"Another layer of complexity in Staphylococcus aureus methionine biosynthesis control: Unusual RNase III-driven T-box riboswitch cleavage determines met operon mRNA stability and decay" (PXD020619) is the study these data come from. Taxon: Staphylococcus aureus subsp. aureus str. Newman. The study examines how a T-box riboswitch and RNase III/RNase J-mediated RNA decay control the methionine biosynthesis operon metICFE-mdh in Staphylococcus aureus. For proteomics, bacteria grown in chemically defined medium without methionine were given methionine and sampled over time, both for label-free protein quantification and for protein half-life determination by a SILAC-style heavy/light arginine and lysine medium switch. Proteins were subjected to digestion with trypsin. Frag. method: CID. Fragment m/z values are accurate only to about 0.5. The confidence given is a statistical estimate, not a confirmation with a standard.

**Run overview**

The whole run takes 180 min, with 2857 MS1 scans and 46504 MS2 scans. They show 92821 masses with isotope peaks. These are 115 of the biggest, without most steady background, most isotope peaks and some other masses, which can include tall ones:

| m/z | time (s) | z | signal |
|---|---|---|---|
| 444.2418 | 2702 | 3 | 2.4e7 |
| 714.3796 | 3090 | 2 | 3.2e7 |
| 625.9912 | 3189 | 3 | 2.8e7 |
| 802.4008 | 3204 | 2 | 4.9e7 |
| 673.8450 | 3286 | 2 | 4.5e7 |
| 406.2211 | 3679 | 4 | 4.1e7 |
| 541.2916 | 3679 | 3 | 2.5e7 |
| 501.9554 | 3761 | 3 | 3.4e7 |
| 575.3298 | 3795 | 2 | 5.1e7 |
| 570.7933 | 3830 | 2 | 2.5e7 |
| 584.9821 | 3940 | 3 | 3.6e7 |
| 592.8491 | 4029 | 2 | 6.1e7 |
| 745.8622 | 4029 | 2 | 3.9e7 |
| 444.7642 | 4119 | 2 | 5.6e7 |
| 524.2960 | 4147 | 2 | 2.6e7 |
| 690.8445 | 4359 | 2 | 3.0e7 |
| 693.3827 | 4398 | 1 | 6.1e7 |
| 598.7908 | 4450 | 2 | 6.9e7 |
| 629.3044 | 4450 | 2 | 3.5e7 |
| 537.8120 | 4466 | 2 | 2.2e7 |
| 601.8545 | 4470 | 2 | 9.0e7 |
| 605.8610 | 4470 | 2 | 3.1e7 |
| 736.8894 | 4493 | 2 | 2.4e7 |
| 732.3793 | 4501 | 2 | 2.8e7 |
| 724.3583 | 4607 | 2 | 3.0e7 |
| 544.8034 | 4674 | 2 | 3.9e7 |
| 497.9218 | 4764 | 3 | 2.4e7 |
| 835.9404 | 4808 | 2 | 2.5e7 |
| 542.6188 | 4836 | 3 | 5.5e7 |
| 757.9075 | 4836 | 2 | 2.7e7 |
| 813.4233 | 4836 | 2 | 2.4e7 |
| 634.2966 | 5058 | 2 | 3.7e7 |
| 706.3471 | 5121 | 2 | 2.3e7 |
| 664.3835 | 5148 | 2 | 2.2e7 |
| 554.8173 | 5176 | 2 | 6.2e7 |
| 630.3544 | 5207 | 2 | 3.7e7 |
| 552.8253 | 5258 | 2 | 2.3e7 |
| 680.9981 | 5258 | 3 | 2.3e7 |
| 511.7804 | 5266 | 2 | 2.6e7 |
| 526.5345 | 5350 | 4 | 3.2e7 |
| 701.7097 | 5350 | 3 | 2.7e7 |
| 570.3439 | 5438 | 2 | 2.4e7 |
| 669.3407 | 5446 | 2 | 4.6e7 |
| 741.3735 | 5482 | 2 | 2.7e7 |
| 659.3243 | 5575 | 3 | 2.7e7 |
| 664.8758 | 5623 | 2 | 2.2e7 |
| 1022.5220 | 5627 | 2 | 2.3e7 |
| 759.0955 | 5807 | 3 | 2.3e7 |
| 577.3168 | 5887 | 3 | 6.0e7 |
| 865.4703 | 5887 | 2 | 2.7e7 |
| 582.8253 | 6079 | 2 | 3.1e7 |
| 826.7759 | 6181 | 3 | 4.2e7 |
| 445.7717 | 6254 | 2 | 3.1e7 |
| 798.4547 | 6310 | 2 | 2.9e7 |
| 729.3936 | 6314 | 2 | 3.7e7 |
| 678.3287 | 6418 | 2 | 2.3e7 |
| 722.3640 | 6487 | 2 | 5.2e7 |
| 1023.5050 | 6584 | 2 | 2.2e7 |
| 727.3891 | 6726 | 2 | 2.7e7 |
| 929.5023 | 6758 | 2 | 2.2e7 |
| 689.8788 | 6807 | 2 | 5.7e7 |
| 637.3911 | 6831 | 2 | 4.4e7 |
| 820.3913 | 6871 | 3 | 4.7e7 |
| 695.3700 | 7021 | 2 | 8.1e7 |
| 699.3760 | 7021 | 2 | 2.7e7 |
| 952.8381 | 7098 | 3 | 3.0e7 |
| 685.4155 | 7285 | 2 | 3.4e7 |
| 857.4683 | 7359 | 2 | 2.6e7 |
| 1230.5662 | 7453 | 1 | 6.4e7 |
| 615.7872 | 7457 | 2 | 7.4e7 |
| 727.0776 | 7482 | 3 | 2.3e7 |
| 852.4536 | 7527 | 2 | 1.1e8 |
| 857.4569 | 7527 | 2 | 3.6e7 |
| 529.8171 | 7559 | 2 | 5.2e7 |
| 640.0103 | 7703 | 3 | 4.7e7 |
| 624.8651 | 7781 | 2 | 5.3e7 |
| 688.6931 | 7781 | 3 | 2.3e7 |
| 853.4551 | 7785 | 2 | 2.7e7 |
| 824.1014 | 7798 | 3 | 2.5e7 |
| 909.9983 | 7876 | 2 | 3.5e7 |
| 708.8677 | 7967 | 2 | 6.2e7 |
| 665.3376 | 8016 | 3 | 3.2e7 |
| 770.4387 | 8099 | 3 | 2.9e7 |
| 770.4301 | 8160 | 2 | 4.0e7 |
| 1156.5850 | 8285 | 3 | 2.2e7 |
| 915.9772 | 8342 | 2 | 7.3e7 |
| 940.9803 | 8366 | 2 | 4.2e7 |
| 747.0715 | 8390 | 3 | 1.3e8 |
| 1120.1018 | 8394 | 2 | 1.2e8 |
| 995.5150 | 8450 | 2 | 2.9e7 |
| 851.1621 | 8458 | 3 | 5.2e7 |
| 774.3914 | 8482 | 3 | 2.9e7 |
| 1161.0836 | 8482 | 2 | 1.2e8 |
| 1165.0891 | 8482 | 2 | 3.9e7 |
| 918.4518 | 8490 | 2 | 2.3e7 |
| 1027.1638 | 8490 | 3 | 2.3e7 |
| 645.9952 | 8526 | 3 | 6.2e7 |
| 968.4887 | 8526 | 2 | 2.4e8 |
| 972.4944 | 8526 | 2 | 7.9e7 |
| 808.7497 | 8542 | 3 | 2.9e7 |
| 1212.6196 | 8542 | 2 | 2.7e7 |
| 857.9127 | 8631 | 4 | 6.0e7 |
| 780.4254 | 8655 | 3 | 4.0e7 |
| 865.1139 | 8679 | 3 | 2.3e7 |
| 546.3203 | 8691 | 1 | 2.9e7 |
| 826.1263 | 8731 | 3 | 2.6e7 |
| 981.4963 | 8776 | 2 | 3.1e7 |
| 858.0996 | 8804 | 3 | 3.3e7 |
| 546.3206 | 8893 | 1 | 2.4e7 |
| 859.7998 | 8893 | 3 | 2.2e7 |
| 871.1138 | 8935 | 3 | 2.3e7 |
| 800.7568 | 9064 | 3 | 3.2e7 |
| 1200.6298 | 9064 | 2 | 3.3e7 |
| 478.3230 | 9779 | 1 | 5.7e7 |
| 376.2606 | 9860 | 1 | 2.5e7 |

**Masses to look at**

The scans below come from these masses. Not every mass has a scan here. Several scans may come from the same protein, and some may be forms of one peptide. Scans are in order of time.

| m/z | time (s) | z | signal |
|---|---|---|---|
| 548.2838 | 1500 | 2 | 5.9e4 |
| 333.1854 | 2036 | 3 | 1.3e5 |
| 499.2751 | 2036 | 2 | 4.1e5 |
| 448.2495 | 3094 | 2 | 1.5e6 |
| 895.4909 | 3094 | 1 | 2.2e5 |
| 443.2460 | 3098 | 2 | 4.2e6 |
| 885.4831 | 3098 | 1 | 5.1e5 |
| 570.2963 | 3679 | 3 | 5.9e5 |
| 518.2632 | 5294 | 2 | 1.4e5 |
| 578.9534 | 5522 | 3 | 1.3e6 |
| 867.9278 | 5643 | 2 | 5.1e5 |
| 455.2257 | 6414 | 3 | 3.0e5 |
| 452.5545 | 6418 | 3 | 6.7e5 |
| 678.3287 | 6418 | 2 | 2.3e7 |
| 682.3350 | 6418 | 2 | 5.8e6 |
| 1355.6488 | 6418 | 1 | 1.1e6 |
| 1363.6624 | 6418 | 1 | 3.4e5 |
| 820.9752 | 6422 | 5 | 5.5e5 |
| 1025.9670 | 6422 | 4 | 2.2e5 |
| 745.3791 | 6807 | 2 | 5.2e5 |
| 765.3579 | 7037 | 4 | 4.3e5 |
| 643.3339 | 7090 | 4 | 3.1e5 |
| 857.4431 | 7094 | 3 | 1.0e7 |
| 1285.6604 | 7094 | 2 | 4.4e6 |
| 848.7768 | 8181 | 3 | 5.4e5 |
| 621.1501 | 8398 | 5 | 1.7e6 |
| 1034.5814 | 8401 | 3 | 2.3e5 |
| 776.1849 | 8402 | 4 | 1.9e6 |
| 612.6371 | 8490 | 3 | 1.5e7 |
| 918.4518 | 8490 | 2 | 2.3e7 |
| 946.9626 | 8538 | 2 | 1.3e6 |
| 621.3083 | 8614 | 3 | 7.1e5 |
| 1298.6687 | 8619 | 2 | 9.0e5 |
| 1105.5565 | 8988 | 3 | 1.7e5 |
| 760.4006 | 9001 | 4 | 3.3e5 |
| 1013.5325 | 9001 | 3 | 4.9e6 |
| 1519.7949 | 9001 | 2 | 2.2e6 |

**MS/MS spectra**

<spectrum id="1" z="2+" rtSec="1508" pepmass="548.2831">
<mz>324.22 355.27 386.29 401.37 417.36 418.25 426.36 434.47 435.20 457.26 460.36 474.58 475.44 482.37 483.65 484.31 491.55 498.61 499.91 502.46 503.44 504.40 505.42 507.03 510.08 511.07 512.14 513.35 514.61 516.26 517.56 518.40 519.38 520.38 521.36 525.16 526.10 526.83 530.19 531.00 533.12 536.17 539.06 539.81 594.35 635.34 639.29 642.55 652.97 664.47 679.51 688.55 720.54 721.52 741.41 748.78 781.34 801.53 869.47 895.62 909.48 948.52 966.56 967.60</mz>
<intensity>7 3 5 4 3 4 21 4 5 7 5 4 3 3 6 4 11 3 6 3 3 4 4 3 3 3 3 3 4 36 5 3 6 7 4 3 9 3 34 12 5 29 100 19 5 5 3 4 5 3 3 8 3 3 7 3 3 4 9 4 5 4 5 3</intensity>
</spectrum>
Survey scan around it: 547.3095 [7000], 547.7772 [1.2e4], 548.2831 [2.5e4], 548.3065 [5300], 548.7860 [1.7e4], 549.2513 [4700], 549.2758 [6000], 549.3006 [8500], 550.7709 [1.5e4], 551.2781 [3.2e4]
Candidates, best first:
#1 LLQM(ox)HANSR(+10), 0.99
From: Elongation factor G (fusA, P68790)
Ions assigned:
355.27 b3
386.29 y3
426.36 y7-H2O++
457.26 y4
484.31 b4-H2O
491.55 y8++
539.06 precursor-H2O++
594.35 y5
741.41 y6
869.47 y7

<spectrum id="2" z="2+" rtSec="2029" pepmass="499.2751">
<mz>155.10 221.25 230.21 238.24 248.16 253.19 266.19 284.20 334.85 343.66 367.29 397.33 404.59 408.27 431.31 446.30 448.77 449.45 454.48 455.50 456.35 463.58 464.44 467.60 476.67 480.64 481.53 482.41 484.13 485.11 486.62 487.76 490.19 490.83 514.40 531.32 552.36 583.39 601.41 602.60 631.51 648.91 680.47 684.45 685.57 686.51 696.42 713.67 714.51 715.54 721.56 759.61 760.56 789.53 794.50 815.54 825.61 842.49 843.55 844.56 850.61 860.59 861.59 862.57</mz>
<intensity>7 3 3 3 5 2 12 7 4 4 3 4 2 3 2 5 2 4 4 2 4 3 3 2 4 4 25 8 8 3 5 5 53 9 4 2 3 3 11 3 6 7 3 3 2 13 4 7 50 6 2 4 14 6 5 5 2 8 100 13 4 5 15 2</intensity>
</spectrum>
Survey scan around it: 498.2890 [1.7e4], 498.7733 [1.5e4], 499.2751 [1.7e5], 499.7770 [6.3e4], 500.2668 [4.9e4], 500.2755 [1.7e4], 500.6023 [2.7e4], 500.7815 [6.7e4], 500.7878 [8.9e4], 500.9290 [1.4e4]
Candidates, best first:
#1 AR(+10)EFSLEK(+8), 0.99
From: Elongation factor G (fusA, P68790)
Ions assigned:
155.10 y1
221.25 b2-NH3
238.24 b2
266.19 y2-H2O
284.20 y2
367.29 b3
397.33 y3
484.13 y4
485.11 y4 M+1
490.19 precursor-H2O++
514.40 b4
583.39 b5-H2O
601.41 b5
602.60 b5 M+1
631.51 y5
686.51 a6
696.42 b6-H2O
714.51 b6
715.54 b6 M+1
760.56 y6
825.61 b7-H2O
843.55 b7
844.56 b7 M+1

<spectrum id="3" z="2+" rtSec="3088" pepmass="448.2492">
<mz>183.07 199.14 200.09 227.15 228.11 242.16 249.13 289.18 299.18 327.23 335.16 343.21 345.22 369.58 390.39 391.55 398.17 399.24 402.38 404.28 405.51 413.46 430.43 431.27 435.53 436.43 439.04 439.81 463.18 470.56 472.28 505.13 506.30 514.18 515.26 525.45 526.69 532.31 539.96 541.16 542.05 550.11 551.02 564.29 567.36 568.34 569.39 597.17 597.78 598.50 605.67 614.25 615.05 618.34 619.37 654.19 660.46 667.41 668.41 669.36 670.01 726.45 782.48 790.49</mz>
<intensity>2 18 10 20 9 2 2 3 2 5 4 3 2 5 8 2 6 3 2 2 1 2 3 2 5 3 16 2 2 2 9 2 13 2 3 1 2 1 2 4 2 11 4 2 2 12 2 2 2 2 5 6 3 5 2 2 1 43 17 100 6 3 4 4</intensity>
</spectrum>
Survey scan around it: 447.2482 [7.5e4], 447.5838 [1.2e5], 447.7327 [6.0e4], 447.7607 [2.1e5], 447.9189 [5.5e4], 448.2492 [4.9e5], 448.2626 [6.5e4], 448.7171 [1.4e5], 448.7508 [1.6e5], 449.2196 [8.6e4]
Candidates, best first:
#1 ILYYTGR(+10), 0.99
From: Elongation factor G (fusA, P68790)
Ions assigned:
199.14 a2
227.15 b2
242.16 y2
335.16 y5++
343.21 y3
390.39 b3
391.55 b3 M+1
439.04 precursor-H2O++
506.30 y4
669.36 y5
782.48 y6

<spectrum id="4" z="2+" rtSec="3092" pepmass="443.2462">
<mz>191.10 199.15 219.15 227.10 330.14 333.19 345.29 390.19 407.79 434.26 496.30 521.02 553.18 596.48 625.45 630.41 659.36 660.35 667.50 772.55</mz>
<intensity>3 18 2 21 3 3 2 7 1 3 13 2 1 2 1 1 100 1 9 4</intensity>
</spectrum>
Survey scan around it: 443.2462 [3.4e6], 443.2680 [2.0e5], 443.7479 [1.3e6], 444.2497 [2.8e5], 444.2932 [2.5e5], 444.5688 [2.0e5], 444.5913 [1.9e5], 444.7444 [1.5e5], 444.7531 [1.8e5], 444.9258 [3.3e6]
Relative to scan 3, this peptide measures about 10.01 Da lighter. Shared peaks include scan 3's b2 and b3. Shifted by that mass, divided by the ion's charge: scan 3's y3 to 333.19, y4 to 496.30, y5 to 659.36, y5++ to 330.14, y6 to 772.55.
Candidates, best first:
#1 ILYYTGR, 0.99
From: Elongation factor G (fusA, P68790)
Ions assigned:
199.15 a2
227.10 b2
330.14 y5++
333.19 y3
390.19 b3
434.26 precursor-H2O++
496.30 y4
659.36 y5
660.35 y5 M+1
772.55 y6

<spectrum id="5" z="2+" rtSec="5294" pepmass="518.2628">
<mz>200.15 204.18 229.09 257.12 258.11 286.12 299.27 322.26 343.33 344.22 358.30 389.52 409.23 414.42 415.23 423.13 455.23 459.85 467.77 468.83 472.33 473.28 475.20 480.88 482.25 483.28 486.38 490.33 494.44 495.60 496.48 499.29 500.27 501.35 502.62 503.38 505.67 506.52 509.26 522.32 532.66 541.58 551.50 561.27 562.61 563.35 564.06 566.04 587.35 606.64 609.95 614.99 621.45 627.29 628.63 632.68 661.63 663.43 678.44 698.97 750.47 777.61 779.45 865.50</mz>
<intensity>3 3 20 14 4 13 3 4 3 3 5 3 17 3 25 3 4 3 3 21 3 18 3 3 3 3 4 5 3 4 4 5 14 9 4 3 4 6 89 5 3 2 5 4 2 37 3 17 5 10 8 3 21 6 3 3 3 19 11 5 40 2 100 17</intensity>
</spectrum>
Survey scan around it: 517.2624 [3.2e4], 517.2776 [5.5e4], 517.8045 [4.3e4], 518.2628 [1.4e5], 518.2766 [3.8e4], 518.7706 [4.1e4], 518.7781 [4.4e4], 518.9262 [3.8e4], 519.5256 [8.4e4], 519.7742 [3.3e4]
Candidates, best first:
#1 (+26)-VMTDPYVGK, 0.45
From: Elongation factor G (fusA, P68790), if the peptide is right
Ions assigned:
204.18 y2
229.09 a2
257.12 b2
286.12 y3-NH3
358.30 b3
455.23 b4-H2O
473.28 b4
509.26 precursor-H2O++
563.35 y5
678.44 y6
779.45 y7

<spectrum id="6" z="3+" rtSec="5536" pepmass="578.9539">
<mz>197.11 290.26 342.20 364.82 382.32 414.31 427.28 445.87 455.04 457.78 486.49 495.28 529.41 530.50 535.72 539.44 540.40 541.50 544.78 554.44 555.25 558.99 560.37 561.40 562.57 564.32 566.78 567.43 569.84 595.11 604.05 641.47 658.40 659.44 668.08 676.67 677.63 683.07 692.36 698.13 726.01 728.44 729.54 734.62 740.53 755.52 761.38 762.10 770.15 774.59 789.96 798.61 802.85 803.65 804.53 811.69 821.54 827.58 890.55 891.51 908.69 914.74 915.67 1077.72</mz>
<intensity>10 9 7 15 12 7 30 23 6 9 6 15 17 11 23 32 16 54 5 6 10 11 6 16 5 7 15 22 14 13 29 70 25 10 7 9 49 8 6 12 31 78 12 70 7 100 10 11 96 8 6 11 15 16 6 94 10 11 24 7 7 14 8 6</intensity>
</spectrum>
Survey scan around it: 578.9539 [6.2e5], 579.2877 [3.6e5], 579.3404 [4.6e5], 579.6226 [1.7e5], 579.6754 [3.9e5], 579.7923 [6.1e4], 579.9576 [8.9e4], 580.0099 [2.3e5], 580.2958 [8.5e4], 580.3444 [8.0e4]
Candidates, best first:
#1 (+26)-LGANFEYSVSTLHDR, 0.85
From: Elongation factor G (fusA, P68790)
Ions assigned:
197.11 b2
290.26 y2
364.82 y6++
382.32 b4
414.31 y7++
427.28 y3
455.04 b8++
457.78 y8++
495.28 b9-H2O++
529.41 b5
539.44 y9++
540.40 y4
604.05 y10++
641.47 y5
658.40 b6
659.44 b6 M+1
677.63 y11++
728.44 y6
729.54 y6 M+1
734.62 y12++
770.15 y13++
798.61 y14++
821.54 b7
827.58 y7
908.69 b8
1077.72 y9

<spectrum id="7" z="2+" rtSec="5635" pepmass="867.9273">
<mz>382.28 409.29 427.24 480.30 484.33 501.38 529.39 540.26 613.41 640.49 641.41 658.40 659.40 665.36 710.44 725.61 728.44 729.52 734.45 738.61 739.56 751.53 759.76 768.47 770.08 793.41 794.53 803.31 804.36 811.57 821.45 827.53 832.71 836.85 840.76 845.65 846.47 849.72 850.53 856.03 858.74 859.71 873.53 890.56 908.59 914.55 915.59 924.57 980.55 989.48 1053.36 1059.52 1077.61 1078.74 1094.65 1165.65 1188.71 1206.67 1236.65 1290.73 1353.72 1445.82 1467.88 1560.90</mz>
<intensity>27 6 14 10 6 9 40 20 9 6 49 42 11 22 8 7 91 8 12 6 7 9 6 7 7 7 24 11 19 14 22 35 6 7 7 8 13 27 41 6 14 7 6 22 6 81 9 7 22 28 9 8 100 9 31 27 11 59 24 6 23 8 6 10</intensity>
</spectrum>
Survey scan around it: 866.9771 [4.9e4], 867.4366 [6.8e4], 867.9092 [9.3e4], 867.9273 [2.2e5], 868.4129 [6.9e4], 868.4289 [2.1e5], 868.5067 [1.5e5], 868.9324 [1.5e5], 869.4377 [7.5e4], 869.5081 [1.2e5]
Same neutral mass as scan 6, in a different charge state, but 2 min later. The peaks in common include scan 6's y3, y4, y5, y6, y7, y9, y12++ and y13++.
Candidates, best first:
#1 (+26)-LGANFEYSVSTLHDR, 0.80
From: Elongation factor G (fusA, P68790), if the peptide is right
Ions assigned:
382.28 b4
409.29 y3-H2O
427.24 y3
501.38 a5
529.39 b5
540.26 y4
640.49 b6-H2O
641.41 y5
658.40 b6
659.40 b6 M+1
710.44 y6-H2O
725.61 y12-H2O++
728.44 y6
729.52 y6 M+1
734.45 y12++
770.08 y13++
793.41 a7
804.36 b7-NH3
821.45 b7
827.53 y7
890.56 b8-H2O
908.59 b8
914.55 y8
915.59 y8 M+1
989.48 b9-H2O
1059.52 y9-H2O
1077.61 y9
1078.74 y9 M+1
1094.65 b10
1188.71 y10-H2O
1206.67 y10
1290.73 b12-H2O
1353.72 y11
1445.82 b13
1467.88 y12
1560.90 b14

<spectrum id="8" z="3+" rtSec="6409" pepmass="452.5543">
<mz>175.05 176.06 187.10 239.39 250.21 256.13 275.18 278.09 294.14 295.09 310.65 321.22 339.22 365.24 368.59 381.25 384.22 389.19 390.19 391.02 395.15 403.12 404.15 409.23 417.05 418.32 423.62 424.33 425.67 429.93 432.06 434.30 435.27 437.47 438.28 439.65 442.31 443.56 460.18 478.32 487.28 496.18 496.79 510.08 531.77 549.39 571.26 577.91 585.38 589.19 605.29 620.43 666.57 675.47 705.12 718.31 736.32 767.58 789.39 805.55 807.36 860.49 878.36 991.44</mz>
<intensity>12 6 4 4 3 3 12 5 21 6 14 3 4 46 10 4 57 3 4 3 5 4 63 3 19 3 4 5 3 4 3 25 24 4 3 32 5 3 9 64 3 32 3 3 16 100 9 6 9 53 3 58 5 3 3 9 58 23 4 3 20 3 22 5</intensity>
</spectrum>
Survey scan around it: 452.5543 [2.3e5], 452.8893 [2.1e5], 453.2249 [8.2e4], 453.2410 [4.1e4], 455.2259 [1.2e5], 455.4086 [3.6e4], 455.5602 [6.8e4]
Candidates, best first:
#1 ADDSAEFAALAFK, 0.99
From: Elongation factor G (fusA, P68790)
Ions assigned:
187.10 b2
275.18 y5++
294.14 y2
310.65 y6++
365.24 y3
368.59 b7++
384.22 y7++
389.19 b4
404.15 b8++
439.65 b9++
460.18 b5
478.32 y4
487.28 b10-H2O++
496.18 b10++
531.77 b11++
549.39 y5
571.26 b6-H2O
585.38 y11++
589.19 b6
605.29 b12++
620.43 y6
718.31 b7-H2O
736.32 b7
767.58 y7
807.36 b8
878.36 b9
991.44 b10

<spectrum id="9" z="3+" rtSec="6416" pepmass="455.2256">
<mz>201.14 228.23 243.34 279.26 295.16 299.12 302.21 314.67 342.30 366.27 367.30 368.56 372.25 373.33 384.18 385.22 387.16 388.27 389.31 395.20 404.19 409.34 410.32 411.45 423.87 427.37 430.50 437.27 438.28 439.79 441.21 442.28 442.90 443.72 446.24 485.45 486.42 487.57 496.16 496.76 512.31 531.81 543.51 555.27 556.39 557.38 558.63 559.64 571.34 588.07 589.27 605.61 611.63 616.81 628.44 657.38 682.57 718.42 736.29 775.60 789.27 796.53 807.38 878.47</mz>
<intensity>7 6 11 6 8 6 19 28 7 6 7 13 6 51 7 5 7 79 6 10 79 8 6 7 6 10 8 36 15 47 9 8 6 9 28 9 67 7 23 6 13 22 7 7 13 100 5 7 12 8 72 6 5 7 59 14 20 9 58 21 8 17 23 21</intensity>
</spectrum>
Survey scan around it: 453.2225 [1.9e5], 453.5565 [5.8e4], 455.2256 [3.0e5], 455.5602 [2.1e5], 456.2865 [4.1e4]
Against scan 8, the neutral mass is about 8.01 Da heavier. The peaks in common include that scan's b7, b7++, b8, b8++, b9, b9++ and b10++. Shifted by that mass, divided by the ion's charge: scan 8's y2 to 302.21, y3 to 373.33, y4 to 486.42, y5 to 557.38, y5++ to 279.26.
Candidates, best first:
#1 ADDSAEFAALAFK(+8), 0.99
From: Elongation factor G (fusA, P68790)
Ions assigned:
279.26 y5++
295.16 b6++
302.21 y2
314.67 y6++
368.56 b7++
373.33 y3
388.27 y7++
395.20 b8-H2O++
404.19 b8++
439.79 b9++
486.42 y4
487.57 y4 M+1
496.16 b10++
531.81 y10++ or b11++
557.38 y5
589.27 b6 or y11++
628.44 y6
736.29 b7
775.60 y7
807.38 b8
878.47 b9

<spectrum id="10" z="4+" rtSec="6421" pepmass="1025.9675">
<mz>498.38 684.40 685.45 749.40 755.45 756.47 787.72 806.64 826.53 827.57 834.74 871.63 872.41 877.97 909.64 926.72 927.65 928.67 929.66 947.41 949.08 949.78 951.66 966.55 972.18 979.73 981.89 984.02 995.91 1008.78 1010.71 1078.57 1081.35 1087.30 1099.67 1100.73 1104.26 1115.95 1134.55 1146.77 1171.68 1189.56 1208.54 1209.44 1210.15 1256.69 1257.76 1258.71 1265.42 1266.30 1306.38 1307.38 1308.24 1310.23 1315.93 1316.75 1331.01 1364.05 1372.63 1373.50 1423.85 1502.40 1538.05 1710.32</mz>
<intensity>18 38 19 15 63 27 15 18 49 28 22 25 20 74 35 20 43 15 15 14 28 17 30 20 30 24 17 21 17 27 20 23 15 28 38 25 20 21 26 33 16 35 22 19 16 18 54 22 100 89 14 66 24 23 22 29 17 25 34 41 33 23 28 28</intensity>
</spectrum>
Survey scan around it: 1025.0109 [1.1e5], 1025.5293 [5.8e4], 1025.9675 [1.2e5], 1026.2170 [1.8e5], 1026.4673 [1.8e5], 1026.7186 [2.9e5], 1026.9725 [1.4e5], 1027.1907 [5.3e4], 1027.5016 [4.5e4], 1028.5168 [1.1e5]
Candidates, best first:
#1 IGETHEGASQMDWMEQEQDRGITITSAATTAAWEGHR, 0.90
From: Elongation factor G (fusA, P68790)
Ions assigned:
498.38 y4
684.40 y5
685.45 y5 M+1
755.45 y6
756.47 y6 M+1
826.53 y7
827.57 y7 M+1
927.65 y8
928.67 y8 M+1
1099.67 y10
1100.73 y10 M+1
1208.54 b21++
1257.76 y12
1258.71 y12 M+1
1265.42 b22++
1315.93 b23++

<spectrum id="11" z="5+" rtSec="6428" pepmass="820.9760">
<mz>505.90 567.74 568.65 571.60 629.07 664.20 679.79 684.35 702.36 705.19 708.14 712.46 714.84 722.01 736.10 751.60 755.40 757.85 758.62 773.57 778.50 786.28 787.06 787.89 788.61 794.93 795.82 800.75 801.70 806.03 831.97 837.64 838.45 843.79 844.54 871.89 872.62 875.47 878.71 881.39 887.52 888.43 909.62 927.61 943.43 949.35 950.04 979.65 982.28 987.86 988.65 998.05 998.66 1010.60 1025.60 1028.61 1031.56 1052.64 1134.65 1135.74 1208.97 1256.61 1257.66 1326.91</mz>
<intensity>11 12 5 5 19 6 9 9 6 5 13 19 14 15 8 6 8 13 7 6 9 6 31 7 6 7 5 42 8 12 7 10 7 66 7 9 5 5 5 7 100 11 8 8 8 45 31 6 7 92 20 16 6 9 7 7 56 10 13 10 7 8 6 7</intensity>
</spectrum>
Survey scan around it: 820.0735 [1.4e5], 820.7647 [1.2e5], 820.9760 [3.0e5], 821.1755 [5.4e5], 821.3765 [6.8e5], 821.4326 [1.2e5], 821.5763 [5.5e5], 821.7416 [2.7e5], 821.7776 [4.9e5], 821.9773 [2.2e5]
Same neutral mass as scan 10, in a different charge state and at about the same time. Recurring here: scan 10's y5, y6 and y8.
Candidates, best first:
#1 IGETHEGASQMDWMEQEQDRGITITSAATTAAWEGHR, 0.99
From: Elongation factor G (fusA, P68790)
Ions assigned:
505.90 b10++
679.79 y13++
684.35 y5
714.84 y20+++
722.01 b13++
755.40 y6
757.85 y21+++
787.06 y15++ or b20+++
800.75 y22+++
806.03 b21+++
887.52 y24+++
927.61 y8
949.35 y25+++
950.04 y18++
987.86 y26+++
1010.60 b10
1028.61 y9
1031.56 y27+++
1256.61 b12

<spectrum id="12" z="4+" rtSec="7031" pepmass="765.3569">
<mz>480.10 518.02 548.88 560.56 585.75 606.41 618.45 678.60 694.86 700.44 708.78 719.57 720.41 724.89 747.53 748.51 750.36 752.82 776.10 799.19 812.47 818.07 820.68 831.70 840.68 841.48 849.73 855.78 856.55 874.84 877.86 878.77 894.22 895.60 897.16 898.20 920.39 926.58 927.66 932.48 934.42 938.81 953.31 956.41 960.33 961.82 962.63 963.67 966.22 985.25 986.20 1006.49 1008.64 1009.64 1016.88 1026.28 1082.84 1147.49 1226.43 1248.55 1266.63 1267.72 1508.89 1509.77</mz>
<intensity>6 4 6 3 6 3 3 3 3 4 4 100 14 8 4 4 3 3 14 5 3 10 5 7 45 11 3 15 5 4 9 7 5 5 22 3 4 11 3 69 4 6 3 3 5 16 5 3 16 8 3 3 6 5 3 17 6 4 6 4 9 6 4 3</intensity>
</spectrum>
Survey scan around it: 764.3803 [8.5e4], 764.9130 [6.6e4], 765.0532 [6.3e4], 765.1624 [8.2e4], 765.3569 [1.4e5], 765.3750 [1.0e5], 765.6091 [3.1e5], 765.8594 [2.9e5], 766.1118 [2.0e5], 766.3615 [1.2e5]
Candidates, best first:
#1 YTN(deam)DLGTEIEEIEIPEDHLDRAEEAR, 0.55
From: Elongation factor G (fusA, P68790), if the peptide is right
Ions assigned:
719.57 y12++
776.10 y13++
818.07 y21+++
840.68 y14++
855.78 y22+++
897.16 y15++
932.48 y24+++
961.82 y16++
966.22 y25+++
1008.64 b9
1026.28 y17++
1248.55 b11-H2O
1266.63 b11
1267.72 b11 M+1

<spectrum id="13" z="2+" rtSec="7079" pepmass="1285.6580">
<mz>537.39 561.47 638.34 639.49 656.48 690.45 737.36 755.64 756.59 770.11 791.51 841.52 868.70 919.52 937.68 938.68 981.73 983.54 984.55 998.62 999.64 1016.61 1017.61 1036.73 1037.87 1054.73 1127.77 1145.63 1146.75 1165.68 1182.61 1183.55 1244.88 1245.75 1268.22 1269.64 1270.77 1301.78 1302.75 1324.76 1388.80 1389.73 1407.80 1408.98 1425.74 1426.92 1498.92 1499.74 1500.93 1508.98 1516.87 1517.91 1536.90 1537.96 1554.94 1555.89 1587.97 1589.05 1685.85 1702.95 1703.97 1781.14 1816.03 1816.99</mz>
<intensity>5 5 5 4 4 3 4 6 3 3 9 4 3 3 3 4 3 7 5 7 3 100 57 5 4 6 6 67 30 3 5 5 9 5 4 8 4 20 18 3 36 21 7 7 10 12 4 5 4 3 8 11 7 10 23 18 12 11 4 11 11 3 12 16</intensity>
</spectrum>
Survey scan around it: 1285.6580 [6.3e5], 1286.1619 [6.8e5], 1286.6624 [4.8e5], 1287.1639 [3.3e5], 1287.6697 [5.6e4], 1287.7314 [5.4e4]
Candidates, best first:
#1 VLDGAVTVLDAQSGVEPQTETVWR, 0.99
From: Elongation factor G (fusA, P68790)
Ions assigned:
537.39 b6-H2O
561.47 y4
638.34 b7-H2O
656.48 b7
690.45 y5
755.64 b8
756.59 b8 M+1
791.51 y6
868.70 b9
919.52 y7
983.54 b10
984.55 b10 M+1
998.62 y8-H2O
1016.61 y8
1017.61 y8 M+1
1036.73 b11-H2O
1037.87 b11-H2O M+1
1054.73 b11
1145.63 y9
1146.75 y9 M+1
1165.68 b12-NH3
1182.61 b12
1244.88 y10
1245.75 y10 M+1
1301.78 y11
1302.75 y11 M+1
1388.80 y12
1389.73 y12 M+1
1407.80 b15-H2O
1408.98 b15-NH3
1425.74 b15
1498.92 y13-H2O
1499.74 y13-NH3
1500.93 y13-NH3 M+1
1516.87 y13
1536.90 b16-H2O
1537.96 b16-NH3
1554.94 b16
1555.89 b16 M+1
1587.97 y14
1589.05 y14 M+1
1685.85 y15-NH3
1702.95 y15
1703.97 y15 M+1
1816.03 y16
1816.99 y16 M+1

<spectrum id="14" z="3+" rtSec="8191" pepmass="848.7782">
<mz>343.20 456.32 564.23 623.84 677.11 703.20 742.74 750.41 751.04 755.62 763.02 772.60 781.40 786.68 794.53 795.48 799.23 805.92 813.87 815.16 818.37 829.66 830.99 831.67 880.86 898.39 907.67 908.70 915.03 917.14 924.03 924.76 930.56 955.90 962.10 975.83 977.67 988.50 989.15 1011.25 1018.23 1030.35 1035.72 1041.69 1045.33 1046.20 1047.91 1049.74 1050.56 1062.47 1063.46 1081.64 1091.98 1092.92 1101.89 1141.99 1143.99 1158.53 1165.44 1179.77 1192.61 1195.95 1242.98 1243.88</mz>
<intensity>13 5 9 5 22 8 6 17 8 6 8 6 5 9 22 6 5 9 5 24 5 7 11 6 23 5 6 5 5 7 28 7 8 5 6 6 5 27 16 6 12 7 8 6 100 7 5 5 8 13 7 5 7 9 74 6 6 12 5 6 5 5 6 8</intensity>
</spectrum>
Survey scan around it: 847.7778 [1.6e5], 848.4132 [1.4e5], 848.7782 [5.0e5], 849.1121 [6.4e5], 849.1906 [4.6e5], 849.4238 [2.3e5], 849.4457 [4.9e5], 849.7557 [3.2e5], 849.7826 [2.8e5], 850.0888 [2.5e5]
Candidates, best first:
#1 NDIILESMEFPEPVIHLSVEPK(+8), 0.99
From: Elongation factor G (fusA, P68790)
Ions assigned:
343.20 b3
456.32 b4
564.23 y10++
677.11 y12++
750.41 y13++
805.92 y14-H2O++
815.16 y14++
880.86 y15++
898.39 b8-H2O
924.03 y16++ or b16-H2O++
930.56 y8
988.50 y17++
1045.33 y18++ or b9
1101.89 y19++
1158.53 y20++
1192.61 b10

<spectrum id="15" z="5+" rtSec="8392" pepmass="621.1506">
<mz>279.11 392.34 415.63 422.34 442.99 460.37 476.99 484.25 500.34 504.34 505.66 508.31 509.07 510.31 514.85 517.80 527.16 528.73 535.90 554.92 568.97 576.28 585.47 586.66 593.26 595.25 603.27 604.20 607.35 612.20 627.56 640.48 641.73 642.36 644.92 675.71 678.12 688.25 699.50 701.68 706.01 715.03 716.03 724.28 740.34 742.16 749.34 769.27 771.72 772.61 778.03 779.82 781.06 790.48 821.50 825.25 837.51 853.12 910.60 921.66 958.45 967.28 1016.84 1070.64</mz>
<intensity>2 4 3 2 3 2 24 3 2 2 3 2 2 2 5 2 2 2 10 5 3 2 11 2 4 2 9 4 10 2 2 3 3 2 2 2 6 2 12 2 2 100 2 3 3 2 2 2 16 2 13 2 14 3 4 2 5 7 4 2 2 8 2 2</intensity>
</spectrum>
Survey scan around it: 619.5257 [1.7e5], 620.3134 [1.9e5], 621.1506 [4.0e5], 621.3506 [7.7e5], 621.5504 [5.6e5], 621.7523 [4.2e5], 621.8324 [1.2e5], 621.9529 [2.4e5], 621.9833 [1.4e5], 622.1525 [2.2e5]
Candidates, best first:
#1 NKGVQLMLDAVIDYLPSPLDVKPIIGHR, 0.99
From: Elongation factor G (fusA, P68790)
Ions assigned:
527.16 b5
535.90 b10++
585.47 b11++
595.25 y5
607.35 y16+++
640.48 b6
699.50 b13++
715.03 y13++
771.72 y14++
778.03 y21+++
781.06 b14++
837.51 b15++
910.60 y16++
967.28 y17++

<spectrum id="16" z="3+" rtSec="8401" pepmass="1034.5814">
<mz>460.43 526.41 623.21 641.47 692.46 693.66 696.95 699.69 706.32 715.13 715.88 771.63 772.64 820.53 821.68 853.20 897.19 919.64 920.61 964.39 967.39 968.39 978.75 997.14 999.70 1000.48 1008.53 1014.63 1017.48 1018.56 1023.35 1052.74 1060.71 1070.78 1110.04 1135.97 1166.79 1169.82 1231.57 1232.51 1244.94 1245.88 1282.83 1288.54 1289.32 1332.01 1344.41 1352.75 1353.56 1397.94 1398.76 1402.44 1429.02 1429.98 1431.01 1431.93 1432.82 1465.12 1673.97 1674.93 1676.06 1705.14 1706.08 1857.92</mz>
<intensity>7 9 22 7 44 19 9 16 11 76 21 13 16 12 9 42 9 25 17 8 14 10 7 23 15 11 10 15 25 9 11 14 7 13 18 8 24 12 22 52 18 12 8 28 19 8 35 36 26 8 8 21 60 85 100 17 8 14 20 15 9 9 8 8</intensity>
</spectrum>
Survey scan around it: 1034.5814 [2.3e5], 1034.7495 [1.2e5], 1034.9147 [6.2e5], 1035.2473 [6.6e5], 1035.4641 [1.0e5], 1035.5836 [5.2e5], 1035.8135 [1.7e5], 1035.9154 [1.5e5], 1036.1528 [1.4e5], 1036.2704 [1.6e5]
The same neutral mass as scan 15, at another charge and at about the same time. Shared peaks include that scan's b13++, y13++, y14++ and y17++.
Candidates, best first:
#1 NKGVQLMLDAVIDYLPSPLDVKPIIGHR, 0.99
From: Elongation factor G (fusA, P68790)
Ions assigned:
460.43 y8++
623.21 y11++
692.46 y6
693.66 y6 M+1
699.69 b13++
715.13 y13++
771.63 y14++
820.53 y7
853.20 y15++
919.64 y8
920.61 y8 M+1
967.39 y17++
999.70 b9
1110.04 y20++
1169.82 b11
1231.57 y22++
1244.94 y11
1245.88 y11 M+1
1282.83 b12
1288.54 y23++
1397.94 b13
1398.76 b13 M+1
1429.02 y13
1673.97 b15
1674.93 b15 M+1
1705.14 y15
1706.08 y15 M+1
1857.92 b17

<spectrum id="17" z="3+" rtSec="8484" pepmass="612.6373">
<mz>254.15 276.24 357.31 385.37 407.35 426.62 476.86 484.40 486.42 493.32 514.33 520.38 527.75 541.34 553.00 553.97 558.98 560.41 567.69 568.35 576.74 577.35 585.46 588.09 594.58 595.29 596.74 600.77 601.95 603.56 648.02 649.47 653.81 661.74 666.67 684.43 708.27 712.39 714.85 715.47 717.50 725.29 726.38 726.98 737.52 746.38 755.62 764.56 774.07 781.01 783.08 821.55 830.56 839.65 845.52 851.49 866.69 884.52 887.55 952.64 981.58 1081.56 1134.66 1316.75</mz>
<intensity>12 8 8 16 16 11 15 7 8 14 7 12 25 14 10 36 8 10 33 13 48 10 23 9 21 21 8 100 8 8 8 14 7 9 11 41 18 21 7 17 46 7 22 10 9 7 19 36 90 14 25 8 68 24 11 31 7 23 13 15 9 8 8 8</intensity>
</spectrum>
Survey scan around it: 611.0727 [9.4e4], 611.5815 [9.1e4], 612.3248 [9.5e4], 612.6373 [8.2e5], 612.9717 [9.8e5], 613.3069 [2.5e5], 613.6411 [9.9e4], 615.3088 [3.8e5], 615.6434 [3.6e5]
Candidates, best first:
#1 ASLIEAVAETSDELMEK, 0.99
From: Elongation factor G (fusA, P68790)
Ions assigned:
276.24 y2
385.37 b4
407.35 y3
476.86 y8++
484.40 b10-H2O++
486.42 a5
493.32 b10++
514.33 b5
520.38 y4
541.34 y9++
576.74 y10++
585.46 b6
594.58 b12++
649.47 y5
661.74 y12++
684.43 b7
715.47 b14++
717.50 y13-H2O++
726.38 y13++
737.52 b8-H2O
746.38 y6-H2O
755.62 b8
764.56 y6
774.07 y14-H2O++
781.01 b15++
783.08 y14++
830.56 y15-H2O++
839.65 y15++
845.52 b16++
851.49 y7
866.69 b9-H2O
884.52 b9
952.64 y8
1081.56 y9
1316.75 b13

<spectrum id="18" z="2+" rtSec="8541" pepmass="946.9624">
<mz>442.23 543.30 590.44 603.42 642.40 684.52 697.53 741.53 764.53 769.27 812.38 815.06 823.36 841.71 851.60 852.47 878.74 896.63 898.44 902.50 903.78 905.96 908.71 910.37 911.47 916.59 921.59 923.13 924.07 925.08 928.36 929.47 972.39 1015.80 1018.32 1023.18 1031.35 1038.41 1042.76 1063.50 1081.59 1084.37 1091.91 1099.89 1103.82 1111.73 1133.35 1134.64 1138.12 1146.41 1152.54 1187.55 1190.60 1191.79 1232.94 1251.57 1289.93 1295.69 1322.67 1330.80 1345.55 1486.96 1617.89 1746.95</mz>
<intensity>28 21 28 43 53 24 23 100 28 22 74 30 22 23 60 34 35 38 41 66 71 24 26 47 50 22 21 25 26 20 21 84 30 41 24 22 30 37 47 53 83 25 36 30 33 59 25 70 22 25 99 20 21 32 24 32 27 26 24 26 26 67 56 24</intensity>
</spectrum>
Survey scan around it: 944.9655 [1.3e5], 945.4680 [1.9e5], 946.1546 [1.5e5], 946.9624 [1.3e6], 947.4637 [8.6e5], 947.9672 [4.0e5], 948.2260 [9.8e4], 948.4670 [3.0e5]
Compared with scan 17, this peptide measures about 57.02 Da heavier. Shared peaks include that scan's y6, y7 and y9. Moved by the same mass: scan 17's b4 to 442.23, b6 to 642.40, b7 to 741.53, b8 to 812.38.
Candidates, best first:
#1 (cam)-ASLIEAVAETSDELMEK, 0.70
From: Elongation factor G (fusA, P68790), if the peptide is right
Ions assigned:
442.23 b4
543.30 a5
642.40 b6
741.53 b7
764.53 y6
812.38 b8
851.60 y7
852.47 y7 M+1
1042.76 b10
1081.59 y9
1111.73 b11-H2O
1152.54 y10
1251.57 y11
1322.67 y12
1486.96 b14
1617.89 b15
1746.95 b16

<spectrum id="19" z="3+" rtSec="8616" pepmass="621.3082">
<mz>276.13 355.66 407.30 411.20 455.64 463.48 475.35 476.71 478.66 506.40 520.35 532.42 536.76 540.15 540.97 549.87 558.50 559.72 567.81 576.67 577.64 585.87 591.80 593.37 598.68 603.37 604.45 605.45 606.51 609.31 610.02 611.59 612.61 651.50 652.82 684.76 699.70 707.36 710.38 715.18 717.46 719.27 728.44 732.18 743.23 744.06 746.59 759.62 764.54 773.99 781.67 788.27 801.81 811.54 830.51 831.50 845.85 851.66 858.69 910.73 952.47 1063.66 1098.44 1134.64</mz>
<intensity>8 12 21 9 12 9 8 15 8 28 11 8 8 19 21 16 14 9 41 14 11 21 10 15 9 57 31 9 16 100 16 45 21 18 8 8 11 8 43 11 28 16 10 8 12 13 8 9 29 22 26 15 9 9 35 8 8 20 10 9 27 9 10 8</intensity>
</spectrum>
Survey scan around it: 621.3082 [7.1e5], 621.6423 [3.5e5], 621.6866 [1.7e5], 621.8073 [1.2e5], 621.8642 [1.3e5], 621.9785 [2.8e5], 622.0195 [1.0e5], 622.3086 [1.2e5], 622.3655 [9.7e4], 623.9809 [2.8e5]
Compared with scan 17, the neutral mass is about 26.01 Da heavier. The peaks in common include scan 17's y2, y3, y4, y6, y7, y8 and y8++. Moved by the same mass: scan 17's b4 to 411.20, b6 to 611.59, b7 to 710.38, b8 to 781.67, b9 to 910.73.
Candidates, best first:
#1 (+26)-ASLIEAVAETSDELMEK, 0.85
From: Elongation factor G (fusA, P68790)
Ions assigned:
276.13 y2
407.30 y3
411.20 b4
476.71 y8++
506.40 b10++
520.35 y4
532.42 y9-H2O++
549.87 b11++
593.37 b6-H2O
611.59 b6
612.61 b6 M+1
652.82 y12-H2O++
710.38 b7
728.44 b14++
764.54 y6
781.67 b8
830.51 y15-H2O++
851.66 y7
858.69 b16++
910.73 b9
952.47 y8

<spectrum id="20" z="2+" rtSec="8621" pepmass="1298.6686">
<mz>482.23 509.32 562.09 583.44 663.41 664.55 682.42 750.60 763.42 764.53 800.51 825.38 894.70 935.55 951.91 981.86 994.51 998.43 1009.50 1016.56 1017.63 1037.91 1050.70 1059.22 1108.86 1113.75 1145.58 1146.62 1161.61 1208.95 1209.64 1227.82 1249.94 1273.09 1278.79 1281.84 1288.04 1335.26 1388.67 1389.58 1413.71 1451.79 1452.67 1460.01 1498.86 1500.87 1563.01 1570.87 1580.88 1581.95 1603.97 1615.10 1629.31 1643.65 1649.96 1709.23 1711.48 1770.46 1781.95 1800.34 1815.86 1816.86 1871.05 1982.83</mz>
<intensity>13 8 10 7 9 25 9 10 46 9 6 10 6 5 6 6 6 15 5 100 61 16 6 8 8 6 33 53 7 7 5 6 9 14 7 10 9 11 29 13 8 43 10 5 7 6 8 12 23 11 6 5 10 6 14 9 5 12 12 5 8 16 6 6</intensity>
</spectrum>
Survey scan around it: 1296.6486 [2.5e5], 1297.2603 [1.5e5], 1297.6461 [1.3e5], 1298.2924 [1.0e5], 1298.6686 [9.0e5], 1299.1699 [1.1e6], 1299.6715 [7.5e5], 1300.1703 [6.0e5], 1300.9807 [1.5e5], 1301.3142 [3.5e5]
Candidates, best first:
#1 (+26)-VLDGAVTVLDAQSGVEPQTETVWR, 0.40
From: Elongation factor G (fusA, P68790), if the peptide is right
Ions assigned:
482.23 b5
682.42 b7
763.42 b8-H2O
764.53 b8-H2O M+1
894.70 b9
998.43 y8-H2O
1009.50 b10
1016.56 y8
1017.63 y8 M+1
1145.58 y9
1278.79 b13-NH3
1388.67 y12
1389.58 y12 M+1
1451.79 b15
1452.67 b15 M+1
1498.86 y13-H2O
1580.88 b16
1581.95 b16 M+1
1815.86 y16

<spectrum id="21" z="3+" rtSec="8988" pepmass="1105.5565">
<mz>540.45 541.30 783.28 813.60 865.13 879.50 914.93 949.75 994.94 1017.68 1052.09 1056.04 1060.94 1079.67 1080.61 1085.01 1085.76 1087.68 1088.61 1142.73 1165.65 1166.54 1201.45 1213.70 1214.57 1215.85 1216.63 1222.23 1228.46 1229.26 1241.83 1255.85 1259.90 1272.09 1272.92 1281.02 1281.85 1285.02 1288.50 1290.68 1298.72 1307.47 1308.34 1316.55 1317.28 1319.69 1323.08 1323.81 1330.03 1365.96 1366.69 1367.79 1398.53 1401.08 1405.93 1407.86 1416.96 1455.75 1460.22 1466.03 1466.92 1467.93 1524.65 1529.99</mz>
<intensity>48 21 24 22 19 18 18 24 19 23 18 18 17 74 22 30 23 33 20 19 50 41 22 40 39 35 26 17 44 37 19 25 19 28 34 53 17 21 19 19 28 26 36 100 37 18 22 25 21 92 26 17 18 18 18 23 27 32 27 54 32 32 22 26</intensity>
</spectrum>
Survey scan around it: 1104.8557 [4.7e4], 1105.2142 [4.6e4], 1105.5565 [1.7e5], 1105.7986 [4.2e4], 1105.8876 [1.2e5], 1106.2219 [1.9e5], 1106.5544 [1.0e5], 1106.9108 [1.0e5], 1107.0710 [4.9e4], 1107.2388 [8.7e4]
Against scan 17, this peptide measures about 1478.76 Da heavier. Shifted by that mass, divided by the ion's charge: that scan's y8++ to 1215.85 (y21++ here), y9++ to 1281.02 (y22++ here), y12++ to 1401.08 (y25++ here), y13++ to 1466.03 (y26++ here).
Candidates, best first:
#1 ASLIEAVAETSDELMEK(+8)YLGDEEISVSELK(+8), 0.99
From: Elongation factor G (fusA, P68790)
Ions assigned:
783.28 y7
813.60 y14++
994.94 b18++
1165.65 y20++
1213.70 y11
1215.85 y21++
1281.02 y22++
1316.55 b13 or y23++
1323.08 b24++
1365.96 y24++
1366.69 b25++
1401.08 y25++
1466.03 y26++
1524.65 b28++

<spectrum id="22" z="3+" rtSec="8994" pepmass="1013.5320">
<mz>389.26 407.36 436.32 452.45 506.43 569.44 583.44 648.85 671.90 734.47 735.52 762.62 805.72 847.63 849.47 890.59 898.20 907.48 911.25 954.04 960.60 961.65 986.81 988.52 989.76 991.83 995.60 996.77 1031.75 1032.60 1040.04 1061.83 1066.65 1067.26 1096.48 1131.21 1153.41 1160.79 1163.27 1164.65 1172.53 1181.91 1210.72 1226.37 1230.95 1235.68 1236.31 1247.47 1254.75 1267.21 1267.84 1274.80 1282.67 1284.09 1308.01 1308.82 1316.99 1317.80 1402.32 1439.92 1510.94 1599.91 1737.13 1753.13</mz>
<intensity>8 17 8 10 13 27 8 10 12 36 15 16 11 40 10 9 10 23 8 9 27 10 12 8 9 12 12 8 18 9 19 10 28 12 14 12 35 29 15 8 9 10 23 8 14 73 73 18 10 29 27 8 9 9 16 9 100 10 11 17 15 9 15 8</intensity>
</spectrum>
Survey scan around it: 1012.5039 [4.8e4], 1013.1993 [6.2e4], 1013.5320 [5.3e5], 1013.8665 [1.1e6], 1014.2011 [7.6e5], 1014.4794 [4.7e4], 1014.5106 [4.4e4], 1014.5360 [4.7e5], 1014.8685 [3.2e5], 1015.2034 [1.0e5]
Candidates, best first:
#1 LQANAAPIQLPIGAEDEFEAIIDLVEMK, 0.90
From: Elongation factor G (fusA, P68790)
Ions assigned:
407.36 y3
506.43 y4
569.44 b6
734.47 y6
735.52 y6 M+1
762.62 b8-NH3
847.63 y7
890.59 b9-NH3
960.60 y8
1031.75 y9
1032.60 y9 M+1
1040.04 b20++
1066.65 y19++
1153.41 b22++
1160.79 y10
1210.72 b23++
1230.95 b12
1235.68 y22++
1267.21 b24++
1308.01 b25-H2O++ or y11
1316.99 b25++

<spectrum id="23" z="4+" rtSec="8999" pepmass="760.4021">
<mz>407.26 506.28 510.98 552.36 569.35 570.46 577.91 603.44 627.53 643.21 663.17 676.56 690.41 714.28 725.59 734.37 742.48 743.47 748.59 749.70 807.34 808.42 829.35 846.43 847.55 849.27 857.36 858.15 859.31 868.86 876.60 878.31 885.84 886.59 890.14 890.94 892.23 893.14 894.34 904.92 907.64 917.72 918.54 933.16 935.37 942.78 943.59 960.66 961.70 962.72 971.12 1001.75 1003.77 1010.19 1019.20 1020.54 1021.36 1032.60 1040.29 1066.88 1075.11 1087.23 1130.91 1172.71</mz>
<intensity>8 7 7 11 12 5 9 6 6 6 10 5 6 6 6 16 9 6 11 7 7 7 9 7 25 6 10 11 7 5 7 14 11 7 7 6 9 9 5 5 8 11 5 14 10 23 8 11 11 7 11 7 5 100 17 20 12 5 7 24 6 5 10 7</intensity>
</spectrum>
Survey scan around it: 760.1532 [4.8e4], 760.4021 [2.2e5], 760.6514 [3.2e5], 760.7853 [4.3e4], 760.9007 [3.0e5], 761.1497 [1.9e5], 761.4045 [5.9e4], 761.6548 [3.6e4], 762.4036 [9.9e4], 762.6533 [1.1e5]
Same neutral mass as scan 22, at another charge and at about the same time. Recurring here: that scan's b6, b20++, y3, y4, y6, y7, y8 and y19++.
Candidates, best first:
#1 LQANAAPIQLPIGAEDEFEAIIDLVEMK, 0.90
From: Elongation factor G (fusA, P68790)
Ions assigned:
407.26 y3
506.28 y4
552.36 b6-NH3
569.35 b6
570.46 b6 M+1
734.37 y6
847.55 y7
876.60 y15++
904.92 y16++
907.64 b9
960.66 y8
1010.19 y18++
1020.54 b10
1021.36 b10 M+1
1040.29 b20++
1066.88 y19++
1130.91 y20++

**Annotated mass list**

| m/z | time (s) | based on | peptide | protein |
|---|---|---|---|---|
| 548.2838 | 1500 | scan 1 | LLQM(ox)HANSR(+10) | fusA |
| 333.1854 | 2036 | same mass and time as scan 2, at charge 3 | AR(+10)EFSLEK(+8) | fusA |
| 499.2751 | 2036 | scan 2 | AR(+10)EFSLEK(+8) | fusA |
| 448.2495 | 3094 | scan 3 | ILYYTGR(+10) | fusA |
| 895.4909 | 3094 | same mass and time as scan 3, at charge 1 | ILYYTGR(+10) | fusA |
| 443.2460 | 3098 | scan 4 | ILYYTGR | fusA |
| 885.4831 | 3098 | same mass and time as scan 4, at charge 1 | ILYYTGR | fusA |
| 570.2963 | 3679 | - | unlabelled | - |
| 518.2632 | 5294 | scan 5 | (+26)-VMTDPYVGK (only a guess) | fusA, if the peptide is right |
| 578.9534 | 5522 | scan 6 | (+26)-LGANFEYSVSTLHDR | fusA |
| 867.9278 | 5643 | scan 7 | (+26)-LGANFEYSVSTLHDR (uncertain) | fusA, if the peptide is right |
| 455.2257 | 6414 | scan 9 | ADDSAEFAALAFK(+8) | fusA |
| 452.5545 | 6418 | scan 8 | ADDSAEFAALAFK | fusA |
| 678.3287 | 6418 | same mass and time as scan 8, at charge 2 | ADDSAEFAALAFK | fusA |
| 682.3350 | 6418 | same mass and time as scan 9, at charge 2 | ADDSAEFAALAFK(+8) | fusA |
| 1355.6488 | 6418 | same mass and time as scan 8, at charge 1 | ADDSAEFAALAFK | fusA |
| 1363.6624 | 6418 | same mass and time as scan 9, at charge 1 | ADDSAEFAALAFK(+8) | fusA |
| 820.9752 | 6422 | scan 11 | IGETHEGASQMDWMEQEQDRGITITSAATTAAWEGHR | fusA |
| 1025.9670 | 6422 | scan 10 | IGETHEGASQMDWMEQEQDRGITITSAATTAAWEGHR | fusA |
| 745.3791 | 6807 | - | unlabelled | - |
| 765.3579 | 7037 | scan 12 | YTN(deam)DLGTEIEEIEIPEDHLDRAEEAR (uncertain) | fusA, if the peptide is right |
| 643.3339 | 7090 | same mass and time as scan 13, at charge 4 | VLDGAVTVLDAQSGVEPQTETVWR | fusA |
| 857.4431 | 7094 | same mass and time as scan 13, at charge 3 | VLDGAVTVLDAQSGVEPQTETVWR | fusA |
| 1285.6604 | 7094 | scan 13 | VLDGAVTVLDAQSGVEPQTETVWR | fusA |
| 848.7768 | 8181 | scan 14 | NDIILESMEFPEPVIHLSVEPK(+8) | fusA |
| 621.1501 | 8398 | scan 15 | NKGVQLMLDAVIDYLPSPLDVKPIIGHR | fusA |
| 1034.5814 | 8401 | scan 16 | NKGVQLMLDAVIDYLPSPLDVKPIIGHR | fusA |
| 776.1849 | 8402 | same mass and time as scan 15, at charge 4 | NKGVQLMLDAVIDYLPSPLDVKPIIGHR | fusA |
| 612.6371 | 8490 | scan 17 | ASLIEAVAETSDELMEK | fusA |
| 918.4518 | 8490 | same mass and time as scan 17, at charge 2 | ASLIEAVAETSDELMEK | fusA |
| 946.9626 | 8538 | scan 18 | (cam)-ASLIEAVAETSDELMEK (uncertain) | fusA, if the peptide is right |
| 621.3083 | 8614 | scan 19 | (+26)-ASLIEAVAETSDELMEK | fusA |
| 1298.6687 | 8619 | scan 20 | (+26)-VLDGAVTVLDAQSGVEPQTETVWR (only a guess) | fusA, if the peptide is right |
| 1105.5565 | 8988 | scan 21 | ASLIEAVAETSDELMEK(+8)YLGDEEISVSELK(+8) | fusA |
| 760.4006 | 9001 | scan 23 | LQANAAPIQLPIGAEDEFEAIIDLVEMK | fusA |
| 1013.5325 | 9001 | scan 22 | LQANAAPIQLPIGAEDEFEAIIDLVEMK | fusA |
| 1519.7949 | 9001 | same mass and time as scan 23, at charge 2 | LQANAAPIQLPIGAEDEFEAIIDLVEMK | fusA |

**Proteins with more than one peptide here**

- Scans 1, 2, 3, 4, 6, 8, 9, 10, 11, 13, 14, 15, 16, 17, 19, 21, 22 and 23: 12 peptides of Elongation factor G (fusA, P68790). These scans cover residues 2-9, 30-36, 40-76, 98-121, 140-182, 212-241, 264-291, 303-315, 355-363 and 394-415 of its 693 residues. Scans 5, 7, 12, 18 and 20 may belong here too.